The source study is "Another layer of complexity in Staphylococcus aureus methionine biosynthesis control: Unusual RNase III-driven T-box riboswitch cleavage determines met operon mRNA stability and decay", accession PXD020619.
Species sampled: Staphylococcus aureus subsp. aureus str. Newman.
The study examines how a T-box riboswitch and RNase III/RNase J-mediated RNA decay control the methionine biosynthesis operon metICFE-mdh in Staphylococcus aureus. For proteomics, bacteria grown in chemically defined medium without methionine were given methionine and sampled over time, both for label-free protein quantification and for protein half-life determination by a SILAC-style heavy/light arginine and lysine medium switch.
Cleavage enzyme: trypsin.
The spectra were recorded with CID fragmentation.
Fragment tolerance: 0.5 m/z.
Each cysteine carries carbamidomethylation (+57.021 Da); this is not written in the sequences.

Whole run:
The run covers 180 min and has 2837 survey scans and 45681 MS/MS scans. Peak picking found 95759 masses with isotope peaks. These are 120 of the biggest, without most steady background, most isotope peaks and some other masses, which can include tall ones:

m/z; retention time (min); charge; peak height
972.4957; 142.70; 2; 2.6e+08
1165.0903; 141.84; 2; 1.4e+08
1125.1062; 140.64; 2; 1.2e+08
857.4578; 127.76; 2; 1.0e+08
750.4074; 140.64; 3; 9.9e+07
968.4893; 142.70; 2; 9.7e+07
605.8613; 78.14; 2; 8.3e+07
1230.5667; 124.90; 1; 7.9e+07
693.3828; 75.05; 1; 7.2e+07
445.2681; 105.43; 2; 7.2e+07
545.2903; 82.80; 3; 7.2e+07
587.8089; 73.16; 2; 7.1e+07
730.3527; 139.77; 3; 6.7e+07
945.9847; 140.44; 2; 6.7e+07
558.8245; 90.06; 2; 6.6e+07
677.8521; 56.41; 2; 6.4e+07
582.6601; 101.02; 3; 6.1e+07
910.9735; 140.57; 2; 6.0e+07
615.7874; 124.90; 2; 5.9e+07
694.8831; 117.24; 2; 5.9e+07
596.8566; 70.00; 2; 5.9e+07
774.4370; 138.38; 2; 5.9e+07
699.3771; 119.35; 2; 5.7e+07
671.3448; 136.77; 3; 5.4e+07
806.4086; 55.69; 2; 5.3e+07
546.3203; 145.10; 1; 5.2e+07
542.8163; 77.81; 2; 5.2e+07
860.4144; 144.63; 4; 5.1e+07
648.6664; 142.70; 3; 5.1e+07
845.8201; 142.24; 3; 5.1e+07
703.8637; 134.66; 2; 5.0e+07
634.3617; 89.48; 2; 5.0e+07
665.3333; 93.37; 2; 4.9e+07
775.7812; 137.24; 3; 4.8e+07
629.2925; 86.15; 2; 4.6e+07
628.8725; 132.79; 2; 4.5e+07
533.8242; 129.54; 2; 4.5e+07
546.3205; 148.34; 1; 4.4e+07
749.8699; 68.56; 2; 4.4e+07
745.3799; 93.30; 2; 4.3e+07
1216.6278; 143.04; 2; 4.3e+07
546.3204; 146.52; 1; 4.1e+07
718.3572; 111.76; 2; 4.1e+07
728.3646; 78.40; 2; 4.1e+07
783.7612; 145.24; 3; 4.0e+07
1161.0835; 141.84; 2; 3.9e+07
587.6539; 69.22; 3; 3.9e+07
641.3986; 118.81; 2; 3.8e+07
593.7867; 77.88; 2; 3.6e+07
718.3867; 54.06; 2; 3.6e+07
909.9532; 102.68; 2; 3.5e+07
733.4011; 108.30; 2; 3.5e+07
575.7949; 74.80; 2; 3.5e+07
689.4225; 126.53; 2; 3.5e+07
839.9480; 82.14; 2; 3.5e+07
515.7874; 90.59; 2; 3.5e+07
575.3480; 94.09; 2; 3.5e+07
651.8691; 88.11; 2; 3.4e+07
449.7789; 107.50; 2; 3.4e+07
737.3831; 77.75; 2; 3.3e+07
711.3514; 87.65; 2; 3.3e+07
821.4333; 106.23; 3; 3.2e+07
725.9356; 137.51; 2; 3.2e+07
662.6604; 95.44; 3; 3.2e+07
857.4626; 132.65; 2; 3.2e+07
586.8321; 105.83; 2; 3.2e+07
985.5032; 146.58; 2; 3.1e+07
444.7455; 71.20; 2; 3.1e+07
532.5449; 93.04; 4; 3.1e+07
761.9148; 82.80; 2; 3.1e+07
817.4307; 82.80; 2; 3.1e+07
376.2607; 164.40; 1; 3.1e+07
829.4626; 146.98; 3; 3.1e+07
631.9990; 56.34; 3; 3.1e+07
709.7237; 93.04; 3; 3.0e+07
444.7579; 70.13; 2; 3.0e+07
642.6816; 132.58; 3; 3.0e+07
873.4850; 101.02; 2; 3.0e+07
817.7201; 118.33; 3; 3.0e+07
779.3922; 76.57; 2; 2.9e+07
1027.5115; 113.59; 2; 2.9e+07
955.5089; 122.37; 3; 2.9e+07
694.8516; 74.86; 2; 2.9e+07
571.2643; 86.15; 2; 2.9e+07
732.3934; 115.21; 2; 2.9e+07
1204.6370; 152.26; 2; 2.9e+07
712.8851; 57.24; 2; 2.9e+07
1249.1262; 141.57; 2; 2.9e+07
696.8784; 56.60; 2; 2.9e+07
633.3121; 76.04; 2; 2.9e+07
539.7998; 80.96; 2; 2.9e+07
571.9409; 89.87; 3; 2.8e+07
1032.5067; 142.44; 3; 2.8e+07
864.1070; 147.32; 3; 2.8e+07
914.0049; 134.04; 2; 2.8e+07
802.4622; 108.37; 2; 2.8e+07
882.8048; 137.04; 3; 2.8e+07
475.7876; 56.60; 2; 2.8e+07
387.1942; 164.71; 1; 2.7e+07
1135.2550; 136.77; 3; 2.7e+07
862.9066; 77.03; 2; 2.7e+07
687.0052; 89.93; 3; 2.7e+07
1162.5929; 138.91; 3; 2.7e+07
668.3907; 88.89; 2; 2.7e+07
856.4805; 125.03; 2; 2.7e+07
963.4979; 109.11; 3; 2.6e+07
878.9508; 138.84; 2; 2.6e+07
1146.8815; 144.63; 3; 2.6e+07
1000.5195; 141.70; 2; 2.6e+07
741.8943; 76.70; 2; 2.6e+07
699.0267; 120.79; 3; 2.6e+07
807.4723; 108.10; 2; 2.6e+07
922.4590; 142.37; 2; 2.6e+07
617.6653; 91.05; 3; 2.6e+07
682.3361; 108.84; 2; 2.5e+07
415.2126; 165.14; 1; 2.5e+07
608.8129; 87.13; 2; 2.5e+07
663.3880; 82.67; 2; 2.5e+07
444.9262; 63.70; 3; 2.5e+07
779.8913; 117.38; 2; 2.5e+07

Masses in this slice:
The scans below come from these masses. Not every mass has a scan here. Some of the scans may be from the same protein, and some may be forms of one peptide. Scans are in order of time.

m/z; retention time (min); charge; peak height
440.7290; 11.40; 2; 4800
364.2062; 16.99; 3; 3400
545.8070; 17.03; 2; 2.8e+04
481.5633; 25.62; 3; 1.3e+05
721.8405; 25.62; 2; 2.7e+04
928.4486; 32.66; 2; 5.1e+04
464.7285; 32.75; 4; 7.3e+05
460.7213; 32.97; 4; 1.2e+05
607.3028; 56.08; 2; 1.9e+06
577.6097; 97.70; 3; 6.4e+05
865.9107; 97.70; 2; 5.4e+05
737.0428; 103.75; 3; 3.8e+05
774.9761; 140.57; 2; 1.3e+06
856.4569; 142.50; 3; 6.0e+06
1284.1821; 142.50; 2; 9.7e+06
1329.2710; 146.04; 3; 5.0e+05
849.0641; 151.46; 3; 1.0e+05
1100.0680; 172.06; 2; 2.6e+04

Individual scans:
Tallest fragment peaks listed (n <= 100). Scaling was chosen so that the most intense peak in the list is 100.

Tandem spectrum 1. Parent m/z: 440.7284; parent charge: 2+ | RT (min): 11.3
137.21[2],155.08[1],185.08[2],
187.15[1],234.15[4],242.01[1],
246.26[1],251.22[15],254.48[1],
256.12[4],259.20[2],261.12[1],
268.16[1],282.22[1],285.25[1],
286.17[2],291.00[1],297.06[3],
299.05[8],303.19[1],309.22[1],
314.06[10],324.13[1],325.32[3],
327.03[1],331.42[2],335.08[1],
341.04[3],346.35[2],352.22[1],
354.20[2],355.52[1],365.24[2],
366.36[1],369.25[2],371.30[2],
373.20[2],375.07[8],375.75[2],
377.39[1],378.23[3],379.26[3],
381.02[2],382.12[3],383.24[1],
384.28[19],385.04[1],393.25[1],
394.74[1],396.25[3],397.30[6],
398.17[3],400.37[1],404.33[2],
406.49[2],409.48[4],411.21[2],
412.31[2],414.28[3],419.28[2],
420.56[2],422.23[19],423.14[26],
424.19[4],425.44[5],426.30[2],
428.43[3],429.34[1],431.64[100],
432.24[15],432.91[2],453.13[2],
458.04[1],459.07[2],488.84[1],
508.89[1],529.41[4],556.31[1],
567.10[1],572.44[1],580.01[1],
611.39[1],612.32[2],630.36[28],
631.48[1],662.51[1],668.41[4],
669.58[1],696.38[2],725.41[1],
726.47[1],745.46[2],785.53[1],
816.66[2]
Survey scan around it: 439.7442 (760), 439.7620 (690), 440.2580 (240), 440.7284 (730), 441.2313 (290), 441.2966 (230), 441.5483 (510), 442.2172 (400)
What each peak is: 251.22: b(2) | 314.06: y(2) | 384.28: y(6)^2+ | 428.43: y(3) | 431.64: prec-18^2+ | 529.41: y(4) | 612.32: y(5)-18 | 630.36: y(5) | 631.48: y(5) isotope | 668.41: a(6)
First choice: IHTTNER[+10.0083]
Estimated probability: 99%

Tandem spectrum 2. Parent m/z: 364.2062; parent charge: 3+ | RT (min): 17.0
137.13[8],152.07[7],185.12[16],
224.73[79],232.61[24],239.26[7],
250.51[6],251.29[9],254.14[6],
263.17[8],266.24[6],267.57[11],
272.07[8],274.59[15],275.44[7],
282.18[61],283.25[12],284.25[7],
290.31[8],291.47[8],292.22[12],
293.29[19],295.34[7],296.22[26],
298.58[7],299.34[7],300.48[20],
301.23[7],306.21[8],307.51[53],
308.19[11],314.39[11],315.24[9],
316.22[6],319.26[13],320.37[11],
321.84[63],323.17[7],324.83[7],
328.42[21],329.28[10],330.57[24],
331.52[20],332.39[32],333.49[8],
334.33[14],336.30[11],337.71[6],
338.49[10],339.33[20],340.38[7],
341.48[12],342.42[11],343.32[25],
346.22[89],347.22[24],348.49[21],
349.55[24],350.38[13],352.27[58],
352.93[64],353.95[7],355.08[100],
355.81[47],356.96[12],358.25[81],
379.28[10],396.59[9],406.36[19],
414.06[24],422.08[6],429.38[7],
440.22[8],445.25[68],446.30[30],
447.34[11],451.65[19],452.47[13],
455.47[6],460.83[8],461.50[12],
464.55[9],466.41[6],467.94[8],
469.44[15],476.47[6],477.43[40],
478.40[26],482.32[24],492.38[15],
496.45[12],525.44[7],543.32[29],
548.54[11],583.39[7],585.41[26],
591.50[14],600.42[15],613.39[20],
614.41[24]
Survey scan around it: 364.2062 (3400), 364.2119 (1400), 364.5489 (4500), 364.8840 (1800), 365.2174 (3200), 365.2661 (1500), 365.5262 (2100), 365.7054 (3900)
What each peak is: 239.26: b(5)^2+ | 290.31: b(3)-17 | 339.33: b(7)^2+ | 343.32: y(7)^2+ | 358.25: prec-18^3+ | 406.36: b(4) | 477.43: b(5) | 543.32: y(5) | 548.54: b(6) | 614.41: y(6)
First choice: K[+8.0142]AVVAAEDSGK[+8.0142]
Estimated probability: 85%

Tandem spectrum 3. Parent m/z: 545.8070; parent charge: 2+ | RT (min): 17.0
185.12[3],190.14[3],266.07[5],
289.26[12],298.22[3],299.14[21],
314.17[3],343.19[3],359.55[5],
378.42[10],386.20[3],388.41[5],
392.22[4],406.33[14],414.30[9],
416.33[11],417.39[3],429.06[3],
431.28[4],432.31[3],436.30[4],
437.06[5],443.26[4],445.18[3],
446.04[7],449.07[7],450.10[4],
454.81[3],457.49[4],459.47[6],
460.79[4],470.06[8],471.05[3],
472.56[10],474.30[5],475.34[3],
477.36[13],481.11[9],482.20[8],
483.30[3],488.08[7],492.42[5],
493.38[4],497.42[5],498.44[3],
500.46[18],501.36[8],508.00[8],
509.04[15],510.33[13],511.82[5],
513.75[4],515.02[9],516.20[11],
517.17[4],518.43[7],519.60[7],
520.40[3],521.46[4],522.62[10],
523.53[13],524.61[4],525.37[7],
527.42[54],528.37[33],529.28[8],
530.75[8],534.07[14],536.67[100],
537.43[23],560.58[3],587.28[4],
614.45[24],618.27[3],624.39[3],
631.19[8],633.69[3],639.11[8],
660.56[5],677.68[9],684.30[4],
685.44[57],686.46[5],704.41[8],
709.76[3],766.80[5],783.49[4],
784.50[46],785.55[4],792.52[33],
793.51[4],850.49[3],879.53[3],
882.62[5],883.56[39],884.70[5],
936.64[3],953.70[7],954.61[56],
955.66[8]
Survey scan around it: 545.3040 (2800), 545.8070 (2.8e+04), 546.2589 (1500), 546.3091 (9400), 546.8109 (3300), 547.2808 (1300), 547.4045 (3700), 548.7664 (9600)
Same neutral mass as scan 2, in a different charge state and at about the same time. Recurring here: scan 2's b(4), b(5) and y(6).
What each peak is: 190.14: b(2)-18 | 289.26: b(3)-18 | 299.14: y(3) | 378.42: a(4) | 388.41: b(4)-18 | 406.33: b(4) | 414.30: y(4) | 459.47: b(5)-18 | 477.36: b(5) | 525.37: y(5)-18 | 536.67: prec-18^2+ | 614.45: y(6) | 660.56: b(7)-17 | 685.44: y(7) | 686.46: y(7) isotope | 784.50: y(8) | 785.55: y(8) isotope | 792.52: b(8) | 793.51: b(8) isotope | 879.53: b(9) | 883.56: y(9) | 884.70: y(9) isotope | 954.61: y(10) | 955.66: y(10) isotope
First choice: K[+8.0142]AVVAAEDSGK[+8.0142]
Estimated probability: 99%

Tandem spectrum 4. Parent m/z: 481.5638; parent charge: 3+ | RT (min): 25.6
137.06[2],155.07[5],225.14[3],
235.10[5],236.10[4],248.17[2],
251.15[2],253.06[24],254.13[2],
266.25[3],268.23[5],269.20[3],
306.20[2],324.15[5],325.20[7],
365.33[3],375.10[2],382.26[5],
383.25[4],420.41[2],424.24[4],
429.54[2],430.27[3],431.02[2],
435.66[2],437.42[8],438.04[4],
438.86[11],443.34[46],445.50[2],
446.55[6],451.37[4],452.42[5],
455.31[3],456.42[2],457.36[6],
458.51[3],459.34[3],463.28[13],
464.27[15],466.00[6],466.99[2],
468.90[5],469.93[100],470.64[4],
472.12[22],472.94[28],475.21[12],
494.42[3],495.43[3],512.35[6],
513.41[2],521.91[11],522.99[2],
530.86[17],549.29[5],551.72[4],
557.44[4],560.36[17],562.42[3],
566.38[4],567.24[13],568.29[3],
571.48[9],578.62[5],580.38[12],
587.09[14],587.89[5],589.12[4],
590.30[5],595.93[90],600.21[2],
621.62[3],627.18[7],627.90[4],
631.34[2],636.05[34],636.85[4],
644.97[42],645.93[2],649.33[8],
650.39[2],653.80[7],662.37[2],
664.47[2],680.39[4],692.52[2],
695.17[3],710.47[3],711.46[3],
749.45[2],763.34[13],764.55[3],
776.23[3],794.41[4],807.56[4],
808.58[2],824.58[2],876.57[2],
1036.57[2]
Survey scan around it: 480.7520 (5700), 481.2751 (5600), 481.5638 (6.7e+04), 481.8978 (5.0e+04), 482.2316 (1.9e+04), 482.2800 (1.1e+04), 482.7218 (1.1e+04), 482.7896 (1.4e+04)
What each peak is: 155.07: y(1) | 253.06: b(2) | 306.20: b(3)-18 | 324.15: b(3) | 438.86: y(7)^2+ | 443.34: y(11)^3+ | 512.35: y(4) | 513.41: y(4) isotope | 521.91: b(9)-18^2+ | 530.86: b(9)^2+ | 560.36: y(9)^2+ | 567.24: b(5) | 568.29: b(5) isotope | 571.48: b(10)-18^2+ | 580.38: b(10)^2+ | 587.09: y(10)-18^2+ or y(10)-17^2+ | 595.93: y(10)^2+ | 636.05: b(11)-18^2+ | 644.97: b(11)^2+ | 649.33: y(5) | 650.39: y(5) isotope | 680.39: b(6) | 763.34: y(6) | 794.41: b(7) | 876.57: y(7)
First choice: DHANELNHEVEK[+8.0142]
Estimated probability: 99%

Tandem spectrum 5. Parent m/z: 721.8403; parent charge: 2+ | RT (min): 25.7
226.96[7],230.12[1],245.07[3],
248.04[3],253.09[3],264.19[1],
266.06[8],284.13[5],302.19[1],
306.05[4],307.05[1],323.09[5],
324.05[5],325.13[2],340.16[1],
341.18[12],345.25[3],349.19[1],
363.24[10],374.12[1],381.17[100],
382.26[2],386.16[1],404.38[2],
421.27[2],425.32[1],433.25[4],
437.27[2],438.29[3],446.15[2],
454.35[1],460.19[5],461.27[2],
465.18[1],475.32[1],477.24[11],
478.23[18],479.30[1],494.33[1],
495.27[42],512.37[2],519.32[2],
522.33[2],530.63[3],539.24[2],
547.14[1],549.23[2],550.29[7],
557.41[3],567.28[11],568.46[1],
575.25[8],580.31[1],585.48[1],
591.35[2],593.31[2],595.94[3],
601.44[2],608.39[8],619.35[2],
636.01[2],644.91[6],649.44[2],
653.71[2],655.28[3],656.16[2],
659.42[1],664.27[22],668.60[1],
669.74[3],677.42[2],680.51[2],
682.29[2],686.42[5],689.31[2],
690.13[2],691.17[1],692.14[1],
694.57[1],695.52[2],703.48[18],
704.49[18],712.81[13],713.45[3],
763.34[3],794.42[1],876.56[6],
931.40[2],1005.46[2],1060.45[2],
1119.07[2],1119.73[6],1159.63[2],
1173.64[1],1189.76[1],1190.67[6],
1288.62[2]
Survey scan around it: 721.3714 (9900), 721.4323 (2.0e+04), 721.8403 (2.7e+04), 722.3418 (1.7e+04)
Same neutral mass as scan 4, in a different charge state and at about the same time. Recurring here: scan 4's b(2), b(5), y(6), y(7) and y(10)^2+.
What each peak is: 253.09: b(2) | 266.06: y(2)-18 | 284.13: y(2) | 306.05: b(3)-18 | 438.29: b(4) | 495.27: y(4)-17 | 539.24: a(5) | 549.23: b(5)-18 | 550.29: b(5)-17 | 567.28: b(5) | 568.46: b(5) isotope | 595.94: y(10)^2+ | 664.27: y(11)^2+ | 712.81: prec-18^2+ | 763.34: y(6) | 876.56: y(7) | 1119.73: y(9) | 1159.63: b(10) | 1190.67: y(10)
First choice: DHANELNHEVEK[+8.0142]
Estimated probability: 99%

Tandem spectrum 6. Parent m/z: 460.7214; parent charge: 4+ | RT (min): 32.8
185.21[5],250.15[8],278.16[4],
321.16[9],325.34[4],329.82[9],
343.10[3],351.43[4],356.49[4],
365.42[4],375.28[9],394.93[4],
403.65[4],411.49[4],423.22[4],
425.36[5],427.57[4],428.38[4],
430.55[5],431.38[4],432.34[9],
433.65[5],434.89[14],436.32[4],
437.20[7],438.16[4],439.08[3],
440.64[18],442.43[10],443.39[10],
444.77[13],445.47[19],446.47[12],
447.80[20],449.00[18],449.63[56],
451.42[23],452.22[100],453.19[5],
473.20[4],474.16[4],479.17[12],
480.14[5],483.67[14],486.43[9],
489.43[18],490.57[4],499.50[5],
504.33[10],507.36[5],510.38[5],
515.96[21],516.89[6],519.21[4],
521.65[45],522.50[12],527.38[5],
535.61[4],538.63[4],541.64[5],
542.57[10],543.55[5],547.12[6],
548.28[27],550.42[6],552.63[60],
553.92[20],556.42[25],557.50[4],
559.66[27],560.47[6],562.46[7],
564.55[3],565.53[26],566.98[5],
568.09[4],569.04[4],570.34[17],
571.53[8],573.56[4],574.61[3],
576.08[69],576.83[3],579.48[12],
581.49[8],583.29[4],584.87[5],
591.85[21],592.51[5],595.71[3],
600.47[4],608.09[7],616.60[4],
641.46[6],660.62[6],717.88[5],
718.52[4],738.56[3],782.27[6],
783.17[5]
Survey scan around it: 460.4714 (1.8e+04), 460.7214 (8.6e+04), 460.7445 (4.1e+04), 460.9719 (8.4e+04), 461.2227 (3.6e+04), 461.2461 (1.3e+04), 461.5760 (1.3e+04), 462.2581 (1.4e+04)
What each peak is: 250.15: a(2) | 278.16: b(2) | 329.82: b(5)^2+ | 375.28: y(3) | 434.89: y(7)^2+ | 479.17: y(12)^3+ | 489.43: b(12)^3+ | 504.33: y(4) | 521.65: y(13)^3+ | 556.42: y(9)^2+ | 565.53: b(14)^3+ | 576.08: y(14)^3+
First choice: NYKDHANELNHEVEK
Estimated probability: 99%

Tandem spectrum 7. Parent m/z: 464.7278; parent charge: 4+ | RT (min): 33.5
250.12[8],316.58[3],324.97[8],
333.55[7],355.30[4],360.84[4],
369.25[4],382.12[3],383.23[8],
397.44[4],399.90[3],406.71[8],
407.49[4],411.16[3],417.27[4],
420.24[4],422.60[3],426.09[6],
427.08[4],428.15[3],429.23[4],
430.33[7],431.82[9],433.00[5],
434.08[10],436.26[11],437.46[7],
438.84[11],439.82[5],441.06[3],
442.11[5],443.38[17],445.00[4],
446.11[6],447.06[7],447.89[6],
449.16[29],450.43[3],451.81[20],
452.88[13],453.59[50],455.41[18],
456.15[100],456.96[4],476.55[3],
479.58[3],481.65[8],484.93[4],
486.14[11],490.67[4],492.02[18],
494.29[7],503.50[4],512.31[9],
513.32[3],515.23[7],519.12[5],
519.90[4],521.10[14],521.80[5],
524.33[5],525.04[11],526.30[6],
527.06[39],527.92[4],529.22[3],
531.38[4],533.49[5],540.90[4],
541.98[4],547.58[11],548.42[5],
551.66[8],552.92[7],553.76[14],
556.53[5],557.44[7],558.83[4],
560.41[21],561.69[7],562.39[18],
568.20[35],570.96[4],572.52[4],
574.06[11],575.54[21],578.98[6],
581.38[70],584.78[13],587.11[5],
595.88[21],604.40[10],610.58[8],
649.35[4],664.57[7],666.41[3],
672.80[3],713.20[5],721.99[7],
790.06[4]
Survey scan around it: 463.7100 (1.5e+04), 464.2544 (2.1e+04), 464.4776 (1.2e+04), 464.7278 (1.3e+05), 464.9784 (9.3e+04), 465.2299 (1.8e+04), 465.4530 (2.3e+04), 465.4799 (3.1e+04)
Compared with scan 4, this peptide measures about 413.21 Da heavier. Shared peaks include scan 4's y(4), y(7)^2+ and y(9)^2+. Shifted by that mass, divided by the ion's charge: that scan's y(11)^3+ to 581.38 (y(14)^3+ here).
What each peak is: 250.12: a(2) | 383.23: y(3) | 438.84: y(7)^2+ | 449.16: b(11)^3+ | 481.65: y(12)^3+ or b(8)-18^2+ | 512.31: y(4) | 513.32: y(4) isotope | 527.06: y(13)^3+ | 529.22: b(4) | 547.58: b(9)^2+ | 560.41: y(9)^2+ | 568.20: b(14)^3+ | 581.38: y(14)^3+ | 604.40: b(10)^2+
First choice: NYK[+8.0142]DHANELNHEVEK[+8.0142]
Estimated probability: 99%

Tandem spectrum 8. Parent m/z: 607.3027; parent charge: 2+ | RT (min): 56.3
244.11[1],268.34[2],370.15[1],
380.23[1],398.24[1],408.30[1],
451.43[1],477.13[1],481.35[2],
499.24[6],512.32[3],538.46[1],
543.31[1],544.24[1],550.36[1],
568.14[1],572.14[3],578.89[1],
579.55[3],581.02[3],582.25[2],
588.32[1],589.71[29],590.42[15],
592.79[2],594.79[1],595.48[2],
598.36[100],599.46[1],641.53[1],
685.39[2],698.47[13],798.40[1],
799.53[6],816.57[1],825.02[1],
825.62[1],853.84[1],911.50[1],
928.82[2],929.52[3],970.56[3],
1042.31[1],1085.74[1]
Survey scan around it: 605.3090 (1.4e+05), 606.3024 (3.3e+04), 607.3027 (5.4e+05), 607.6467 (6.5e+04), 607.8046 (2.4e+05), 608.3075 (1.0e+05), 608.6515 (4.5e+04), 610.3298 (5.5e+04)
What each peak is: 499.24: b(5)-17 | 512.32: y(4) | 598.36: prec-18^2+ | 698.47: y(6) | 799.53: y(7) | 929.52: b(9)-17 | 970.56: y(9)
First choice: QDGNTGEMILK[+8.0142]
Estimated probability: 99%

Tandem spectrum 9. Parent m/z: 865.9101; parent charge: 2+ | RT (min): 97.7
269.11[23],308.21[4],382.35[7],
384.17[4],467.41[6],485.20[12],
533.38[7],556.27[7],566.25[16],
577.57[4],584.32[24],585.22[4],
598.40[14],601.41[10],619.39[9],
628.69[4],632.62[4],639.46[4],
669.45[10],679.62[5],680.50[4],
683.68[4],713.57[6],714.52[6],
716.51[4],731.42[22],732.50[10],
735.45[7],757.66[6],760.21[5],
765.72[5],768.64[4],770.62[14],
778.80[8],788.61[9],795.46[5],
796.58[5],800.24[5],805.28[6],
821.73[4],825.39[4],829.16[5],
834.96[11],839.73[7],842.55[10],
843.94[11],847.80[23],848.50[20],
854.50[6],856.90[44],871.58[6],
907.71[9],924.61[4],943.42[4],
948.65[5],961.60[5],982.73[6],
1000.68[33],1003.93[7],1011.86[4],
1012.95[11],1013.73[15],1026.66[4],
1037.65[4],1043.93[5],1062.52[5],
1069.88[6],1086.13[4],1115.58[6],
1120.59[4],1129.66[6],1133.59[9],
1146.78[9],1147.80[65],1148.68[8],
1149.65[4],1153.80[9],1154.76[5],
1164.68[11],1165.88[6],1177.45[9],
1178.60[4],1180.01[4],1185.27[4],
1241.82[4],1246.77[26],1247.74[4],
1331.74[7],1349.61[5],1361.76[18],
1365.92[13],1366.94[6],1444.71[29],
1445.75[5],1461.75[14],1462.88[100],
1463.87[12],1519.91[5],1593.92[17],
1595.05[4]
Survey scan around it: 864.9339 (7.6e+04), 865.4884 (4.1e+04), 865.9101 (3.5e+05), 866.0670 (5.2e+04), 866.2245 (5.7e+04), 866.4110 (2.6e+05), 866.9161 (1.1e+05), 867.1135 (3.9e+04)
What each peak is: 269.11: b(2) or y(3) | 382.35: y(4) | 467.41: b(4)-18 | 485.20: b(4) | 556.27: a(5) | 566.25: b(5)-18 | 584.32: b(5) | 585.22: b(5) isotope | 598.40: y(6) | 669.45: y(7) | 731.42: b(6) | 732.50: b(6) isotope | 770.62: y(8) | 788.61: y(15)-18^2+ | 842.55: b(7)-18 | 854.50: y(9)-17 | 856.90: prec-18^2+ | 871.58: y(9) | 943.42: b(8)-18 | 961.60: b(8) | 982.73: y(10)-18 | 1000.68: y(10) | 1062.52: b(9) | 1115.58: b(10)-18 | 1129.66: y(11)-18 | 1133.59: b(10) | 1147.80: y(11) | 1148.68: y(11) isotope | 1246.77: y(12) | 1247.74: y(12) isotope | 1331.74: b(12)-18 | 1349.61: b(12) | 1361.76: y(13) | 1444.71: b(13)-18 | 1462.88: y(14) | 1463.87: y(14) isotope | 1519.91: b(14) | 1593.92: y(15) | 1595.05: y(15) isotope
First choice: HMTDVFETTASELGGK[+8.0142]
Estimated probability: 99%

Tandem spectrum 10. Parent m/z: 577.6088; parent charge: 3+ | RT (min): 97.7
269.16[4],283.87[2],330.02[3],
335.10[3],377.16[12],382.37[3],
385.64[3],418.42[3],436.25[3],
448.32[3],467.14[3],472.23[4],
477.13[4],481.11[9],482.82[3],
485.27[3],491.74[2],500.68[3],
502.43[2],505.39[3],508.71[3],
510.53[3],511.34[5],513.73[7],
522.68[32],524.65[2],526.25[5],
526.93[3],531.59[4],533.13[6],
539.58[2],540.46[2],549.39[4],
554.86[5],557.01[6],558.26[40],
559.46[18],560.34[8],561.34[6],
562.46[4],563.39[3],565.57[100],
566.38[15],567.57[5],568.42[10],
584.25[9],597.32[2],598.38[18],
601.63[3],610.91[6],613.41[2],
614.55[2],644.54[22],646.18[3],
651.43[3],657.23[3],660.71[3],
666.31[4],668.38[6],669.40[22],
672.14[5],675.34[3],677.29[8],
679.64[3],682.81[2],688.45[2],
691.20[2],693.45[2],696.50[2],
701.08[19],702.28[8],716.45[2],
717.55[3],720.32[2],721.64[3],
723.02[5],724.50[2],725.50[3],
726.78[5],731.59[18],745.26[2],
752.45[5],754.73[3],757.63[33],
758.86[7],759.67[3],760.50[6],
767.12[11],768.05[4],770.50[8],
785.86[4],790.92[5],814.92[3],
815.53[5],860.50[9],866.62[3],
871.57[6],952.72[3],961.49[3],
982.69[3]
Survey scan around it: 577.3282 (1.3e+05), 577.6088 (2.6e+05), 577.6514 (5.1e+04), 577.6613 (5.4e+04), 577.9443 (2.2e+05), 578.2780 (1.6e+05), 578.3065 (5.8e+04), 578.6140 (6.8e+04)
Same neutral mass as scan 9, at another charge and at about the same time. Recurring here: scan 9's b(4), b(5), b(8), y(4), y(6), y(7), y(8) and y(9).
What each peak is: 382.37: y(4) | 481.11: b(8)^2+ | 485.27: b(4) | 511.34: y(5) | 522.68: b(9)-18^2+ | 558.26: b(10)-18^2+ | 565.57: y(11)-18^2+ | 584.25: b(5) | 598.38: y(6) | 669.40: y(7) | 770.50: y(8) | 860.50: b(7) | 871.57: y(9) | 961.49: b(8)
First choice: HMTDVFETTASELGGK[+8.0142]
Estimated probability: 99%

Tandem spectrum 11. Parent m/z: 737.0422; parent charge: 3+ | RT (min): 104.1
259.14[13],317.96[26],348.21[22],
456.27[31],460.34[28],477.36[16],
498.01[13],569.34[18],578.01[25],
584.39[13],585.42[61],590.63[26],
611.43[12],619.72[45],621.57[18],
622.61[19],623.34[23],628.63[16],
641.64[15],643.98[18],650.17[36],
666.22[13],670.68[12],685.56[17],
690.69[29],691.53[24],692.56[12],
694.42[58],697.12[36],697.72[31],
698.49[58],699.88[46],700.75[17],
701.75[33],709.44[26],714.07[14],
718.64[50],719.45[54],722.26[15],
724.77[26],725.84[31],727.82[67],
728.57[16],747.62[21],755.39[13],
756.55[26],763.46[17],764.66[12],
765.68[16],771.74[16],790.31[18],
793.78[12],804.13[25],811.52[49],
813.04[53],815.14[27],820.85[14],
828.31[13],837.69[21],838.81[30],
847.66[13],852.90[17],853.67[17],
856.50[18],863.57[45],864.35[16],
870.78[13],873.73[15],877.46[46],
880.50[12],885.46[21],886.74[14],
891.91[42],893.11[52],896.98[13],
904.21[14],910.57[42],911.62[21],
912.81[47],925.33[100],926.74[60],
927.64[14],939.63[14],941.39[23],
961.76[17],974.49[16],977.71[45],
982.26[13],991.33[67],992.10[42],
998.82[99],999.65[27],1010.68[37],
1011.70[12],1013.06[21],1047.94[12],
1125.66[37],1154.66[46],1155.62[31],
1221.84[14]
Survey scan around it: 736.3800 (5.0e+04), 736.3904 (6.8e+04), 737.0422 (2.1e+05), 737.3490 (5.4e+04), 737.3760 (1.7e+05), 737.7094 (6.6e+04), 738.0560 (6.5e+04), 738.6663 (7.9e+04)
What each peak is: 456.27: y(4) | 578.01: y(10)^2+ | 585.42: y(5) | 650.17: b(13)^2+ | 698.49: y(6) | 699.88: b(14)^2+ | 719.45: y(13)^2+ | 747.62: b(15)-18^2+ | 755.39: b(8)-17 | 756.55: b(15)^2+ | 804.13: b(16)-18^2+ | 811.52: y(7) | 813.04: b(16)^2+ | 877.46: b(17)^2+ | 885.46: b(9) | 904.21: b(18)-18^2+ | 910.57: y(8) | 911.62: y(8) isotope | 977.71: b(19)^2+ | 1013.06: b(20)^2+ | 1154.66: y(10) | 1155.62: y(10) isotope
First choice: FHGGSATNIVADEVILEAEAR[+10.0083]
Estimated probability: 99%

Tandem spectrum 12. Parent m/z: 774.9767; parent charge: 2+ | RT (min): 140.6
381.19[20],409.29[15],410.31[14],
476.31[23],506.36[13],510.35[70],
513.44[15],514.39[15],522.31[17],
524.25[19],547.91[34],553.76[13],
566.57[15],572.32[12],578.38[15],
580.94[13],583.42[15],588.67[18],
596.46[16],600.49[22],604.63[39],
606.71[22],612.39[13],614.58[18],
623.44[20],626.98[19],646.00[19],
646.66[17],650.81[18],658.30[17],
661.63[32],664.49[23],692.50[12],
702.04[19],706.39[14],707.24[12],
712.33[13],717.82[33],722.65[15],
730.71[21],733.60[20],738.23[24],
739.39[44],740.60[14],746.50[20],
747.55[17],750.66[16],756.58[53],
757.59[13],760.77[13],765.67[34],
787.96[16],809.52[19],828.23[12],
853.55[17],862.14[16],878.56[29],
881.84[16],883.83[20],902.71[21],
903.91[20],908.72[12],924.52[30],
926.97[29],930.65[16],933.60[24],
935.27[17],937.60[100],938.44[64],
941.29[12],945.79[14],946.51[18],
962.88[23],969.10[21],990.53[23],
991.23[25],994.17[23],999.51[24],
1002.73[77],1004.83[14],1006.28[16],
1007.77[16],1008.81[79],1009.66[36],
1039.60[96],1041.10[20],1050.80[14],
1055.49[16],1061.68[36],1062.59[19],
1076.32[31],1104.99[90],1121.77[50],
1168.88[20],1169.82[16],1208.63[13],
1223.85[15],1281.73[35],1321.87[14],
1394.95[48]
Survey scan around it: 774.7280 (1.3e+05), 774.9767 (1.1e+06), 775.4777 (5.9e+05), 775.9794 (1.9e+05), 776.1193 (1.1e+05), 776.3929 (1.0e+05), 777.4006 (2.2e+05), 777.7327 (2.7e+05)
What each peak is: 381.19: y(3) | 510.35: y(4) | 513.44: a(5) | 524.25: b(5)-17 | 612.39: b(6) | 623.44: y(5) | 722.65: y(6) | 765.67: prec-18^2+ | 809.52: b(8)-18 | 937.60: y(8) | 938.44: y(8) isotope | 1008.81: y(9) | 1009.66: y(9) isotope | 1039.60: b(10) | 1121.77: y(10) | 1168.88: b(11) | 1169.82: b(11) isotope | 1281.73: b(12) | 1394.95: b(13)
First choice: SLNLLASQVLEIIK[+8.0142]
Estimated probability: 99%

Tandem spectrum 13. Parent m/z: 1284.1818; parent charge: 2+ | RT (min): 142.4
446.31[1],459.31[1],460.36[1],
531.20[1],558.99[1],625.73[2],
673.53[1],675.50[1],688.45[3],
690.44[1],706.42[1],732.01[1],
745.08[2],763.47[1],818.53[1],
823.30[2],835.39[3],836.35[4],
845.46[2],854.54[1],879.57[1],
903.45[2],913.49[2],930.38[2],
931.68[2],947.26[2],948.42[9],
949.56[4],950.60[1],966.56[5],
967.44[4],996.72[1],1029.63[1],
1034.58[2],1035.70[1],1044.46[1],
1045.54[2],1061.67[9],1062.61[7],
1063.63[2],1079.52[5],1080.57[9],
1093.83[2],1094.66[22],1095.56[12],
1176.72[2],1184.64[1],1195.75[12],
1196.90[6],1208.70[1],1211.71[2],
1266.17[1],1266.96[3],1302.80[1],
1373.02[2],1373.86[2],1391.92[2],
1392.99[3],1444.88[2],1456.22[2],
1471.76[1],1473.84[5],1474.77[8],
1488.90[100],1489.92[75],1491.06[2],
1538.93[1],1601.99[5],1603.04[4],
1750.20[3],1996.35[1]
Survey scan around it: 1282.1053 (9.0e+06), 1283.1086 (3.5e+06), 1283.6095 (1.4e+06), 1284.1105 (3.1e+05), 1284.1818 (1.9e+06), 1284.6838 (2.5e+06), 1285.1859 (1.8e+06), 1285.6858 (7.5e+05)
What each peak is: 948.42: b(8)-18 | 966.56: b(8) | 1061.67: b(9)-18 | 1079.52: b(9) | 1094.66: y(10) | 1095.56: y(10) isotope | 1195.75: y(11) | 1196.90: y(11) isotope | 1373.86: y(13)-18 | 1391.92: y(13) | 1392.99: y(13) isotope | 1473.84: b(13) | 1488.90: y(14) | 1489.92: y(14) isotope | 1601.99: y(15) | 1603.04: y(15) isotope
First choice: ISFNDIEFLPPVTPPNNVIAFGR[+10.0083]
Estimated probability: 90%

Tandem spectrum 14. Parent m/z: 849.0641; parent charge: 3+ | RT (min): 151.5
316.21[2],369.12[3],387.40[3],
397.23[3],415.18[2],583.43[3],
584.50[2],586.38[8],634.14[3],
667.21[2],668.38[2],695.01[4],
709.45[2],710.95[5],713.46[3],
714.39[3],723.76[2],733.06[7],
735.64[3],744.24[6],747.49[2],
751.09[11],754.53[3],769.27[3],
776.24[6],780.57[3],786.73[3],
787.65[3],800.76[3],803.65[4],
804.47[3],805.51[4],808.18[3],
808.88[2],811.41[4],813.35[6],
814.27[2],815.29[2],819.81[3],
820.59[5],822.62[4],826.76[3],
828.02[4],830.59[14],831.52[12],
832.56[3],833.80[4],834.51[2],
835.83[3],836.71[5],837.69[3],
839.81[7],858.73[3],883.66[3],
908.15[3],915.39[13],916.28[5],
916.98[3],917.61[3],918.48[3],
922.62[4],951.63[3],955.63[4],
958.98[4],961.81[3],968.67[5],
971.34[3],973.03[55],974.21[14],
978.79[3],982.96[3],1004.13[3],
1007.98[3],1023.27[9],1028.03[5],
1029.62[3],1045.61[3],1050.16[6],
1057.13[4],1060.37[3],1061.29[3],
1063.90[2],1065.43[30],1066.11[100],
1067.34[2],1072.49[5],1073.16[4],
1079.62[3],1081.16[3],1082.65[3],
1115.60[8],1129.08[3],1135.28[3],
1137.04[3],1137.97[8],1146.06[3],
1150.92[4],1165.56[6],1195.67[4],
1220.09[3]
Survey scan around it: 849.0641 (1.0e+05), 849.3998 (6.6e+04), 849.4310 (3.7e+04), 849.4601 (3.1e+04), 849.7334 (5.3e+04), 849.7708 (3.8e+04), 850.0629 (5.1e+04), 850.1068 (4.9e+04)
What each peak is: 316.21: b(3) | 415.18: b(4) | 915.39: y(16)^2+ | 973.03: y(17)^2+ | 1066.11: y(18)^2+
First choice: EDAVWDLTQVFADFAEGDFHPK[+8.0142]
Estimated probability: 99%

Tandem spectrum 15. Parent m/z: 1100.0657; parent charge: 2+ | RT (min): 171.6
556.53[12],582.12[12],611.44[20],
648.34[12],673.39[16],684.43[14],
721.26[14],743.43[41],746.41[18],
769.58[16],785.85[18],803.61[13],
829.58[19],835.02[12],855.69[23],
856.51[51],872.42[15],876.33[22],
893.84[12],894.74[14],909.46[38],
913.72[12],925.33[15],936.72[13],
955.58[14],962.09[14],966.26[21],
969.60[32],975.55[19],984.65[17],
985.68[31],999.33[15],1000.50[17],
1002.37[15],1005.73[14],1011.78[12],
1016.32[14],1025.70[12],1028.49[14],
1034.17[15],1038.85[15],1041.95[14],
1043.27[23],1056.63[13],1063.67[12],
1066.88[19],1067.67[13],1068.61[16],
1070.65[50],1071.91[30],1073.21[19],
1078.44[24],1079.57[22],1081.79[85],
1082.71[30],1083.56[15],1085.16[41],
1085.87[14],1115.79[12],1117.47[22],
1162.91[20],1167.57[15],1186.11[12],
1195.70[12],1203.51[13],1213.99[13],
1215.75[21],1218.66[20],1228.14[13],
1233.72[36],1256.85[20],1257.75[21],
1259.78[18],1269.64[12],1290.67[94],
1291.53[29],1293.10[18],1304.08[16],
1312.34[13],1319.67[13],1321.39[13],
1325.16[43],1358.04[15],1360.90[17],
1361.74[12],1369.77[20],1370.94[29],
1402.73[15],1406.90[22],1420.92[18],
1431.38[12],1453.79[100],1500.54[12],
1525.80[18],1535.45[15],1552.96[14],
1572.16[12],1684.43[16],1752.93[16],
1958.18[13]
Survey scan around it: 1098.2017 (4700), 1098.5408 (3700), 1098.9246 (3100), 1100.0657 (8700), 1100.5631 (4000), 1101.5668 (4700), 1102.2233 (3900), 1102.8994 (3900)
What each peak is: 743.43: y(6) | 746.41: b(7) | 856.51: y(7) | 909.46: b(8) | 969.60: y(8) | 1070.65: y(9) | 1233.72: y(10) | 1290.67: y(11) | 1291.53: y(11) isotope | 1453.79: y(12) | 1552.96: y(13) or b(14)-18
First choice: ALALDYVYGYTIINDITDR[+10.0083]
Estimated probability: 90%

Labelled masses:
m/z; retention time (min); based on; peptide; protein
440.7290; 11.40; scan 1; IHTTNER[+10.0083]; Peptidase M20/M25/M40 family protein (A0A0H3K8A2)
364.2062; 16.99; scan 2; K[+8.0142]AVVAAEDSGK[+8.0142]; SAV0968
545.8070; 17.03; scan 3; K[+8.0142]AVVAAEDSGK[+8.0142]; SAV0968
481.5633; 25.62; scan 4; DHANELNHEVEK[+8.0142]; SAV0968
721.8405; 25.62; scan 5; DHANELNHEVEK[+8.0142]; SAV0968
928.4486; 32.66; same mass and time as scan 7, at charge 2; NYK[+8.0142]DHANELNHEVEK[+8.0142]; SAV0968
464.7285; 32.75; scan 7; NYK[+8.0142]DHANELNHEVEK[+8.0142]; SAV0968
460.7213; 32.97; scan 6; NYKDHANELNHEVEK; SAV0968
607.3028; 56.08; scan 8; QDGNTGEMILK[+8.0142]; SAV0968
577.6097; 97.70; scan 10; HMTDVFETTASELGGK[+8.0142]; Peptidase M20/M25/M40 family protein (A0A0H3K8A2)
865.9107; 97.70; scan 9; HMTDVFETTASELGGK[+8.0142]; Peptidase M20/M25/M40 family protein (A0A0H3K8A2)
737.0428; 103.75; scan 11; FHGGSATNIVADEVILEAEAR[+10.0083]; Peptidase M20/M25/M40 family protein (A0A0H3K8A2)
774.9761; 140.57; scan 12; SLNLLASQVLEIIK[+8.0142]; Peptidase M20/M25/M40 family protein (A0A0H3K8A2)
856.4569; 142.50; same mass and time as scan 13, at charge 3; ISFNDIEFLPPVTPPNNVIAFGR[+10.0083]; SAV0968
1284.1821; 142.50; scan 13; ISFNDIEFLPPVTPPNNVIAFGR[+10.0083]; SAV0968
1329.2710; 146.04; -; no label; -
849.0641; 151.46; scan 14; EDAVWDLTQVFADFAEGDFHPK[+8.0142]; SAV0968
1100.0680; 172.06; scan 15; ALALDYVYGYTIINDITDR[+10.0083]; SAV0968

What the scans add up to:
- Scans 1, 9, 10, 11 and 12: 4 peptides of Peptidase M20/M25/M40 family protein (NWMN_1418, A0A0H3K8A2). These scans cover residues 232-252, 265-280, 346-352 and 357-370 of its 377 residues.
- Scans 2, 3, 4, 5, 6, 7, 8, 13, 14 and 15: 7 peptides of Uncharacterized protein SAV0968 (SAV0968, Q99VC2). These scans cover residues 21-42, 62-72, 78-115, 163-181 and 230-240 of its 300 residues.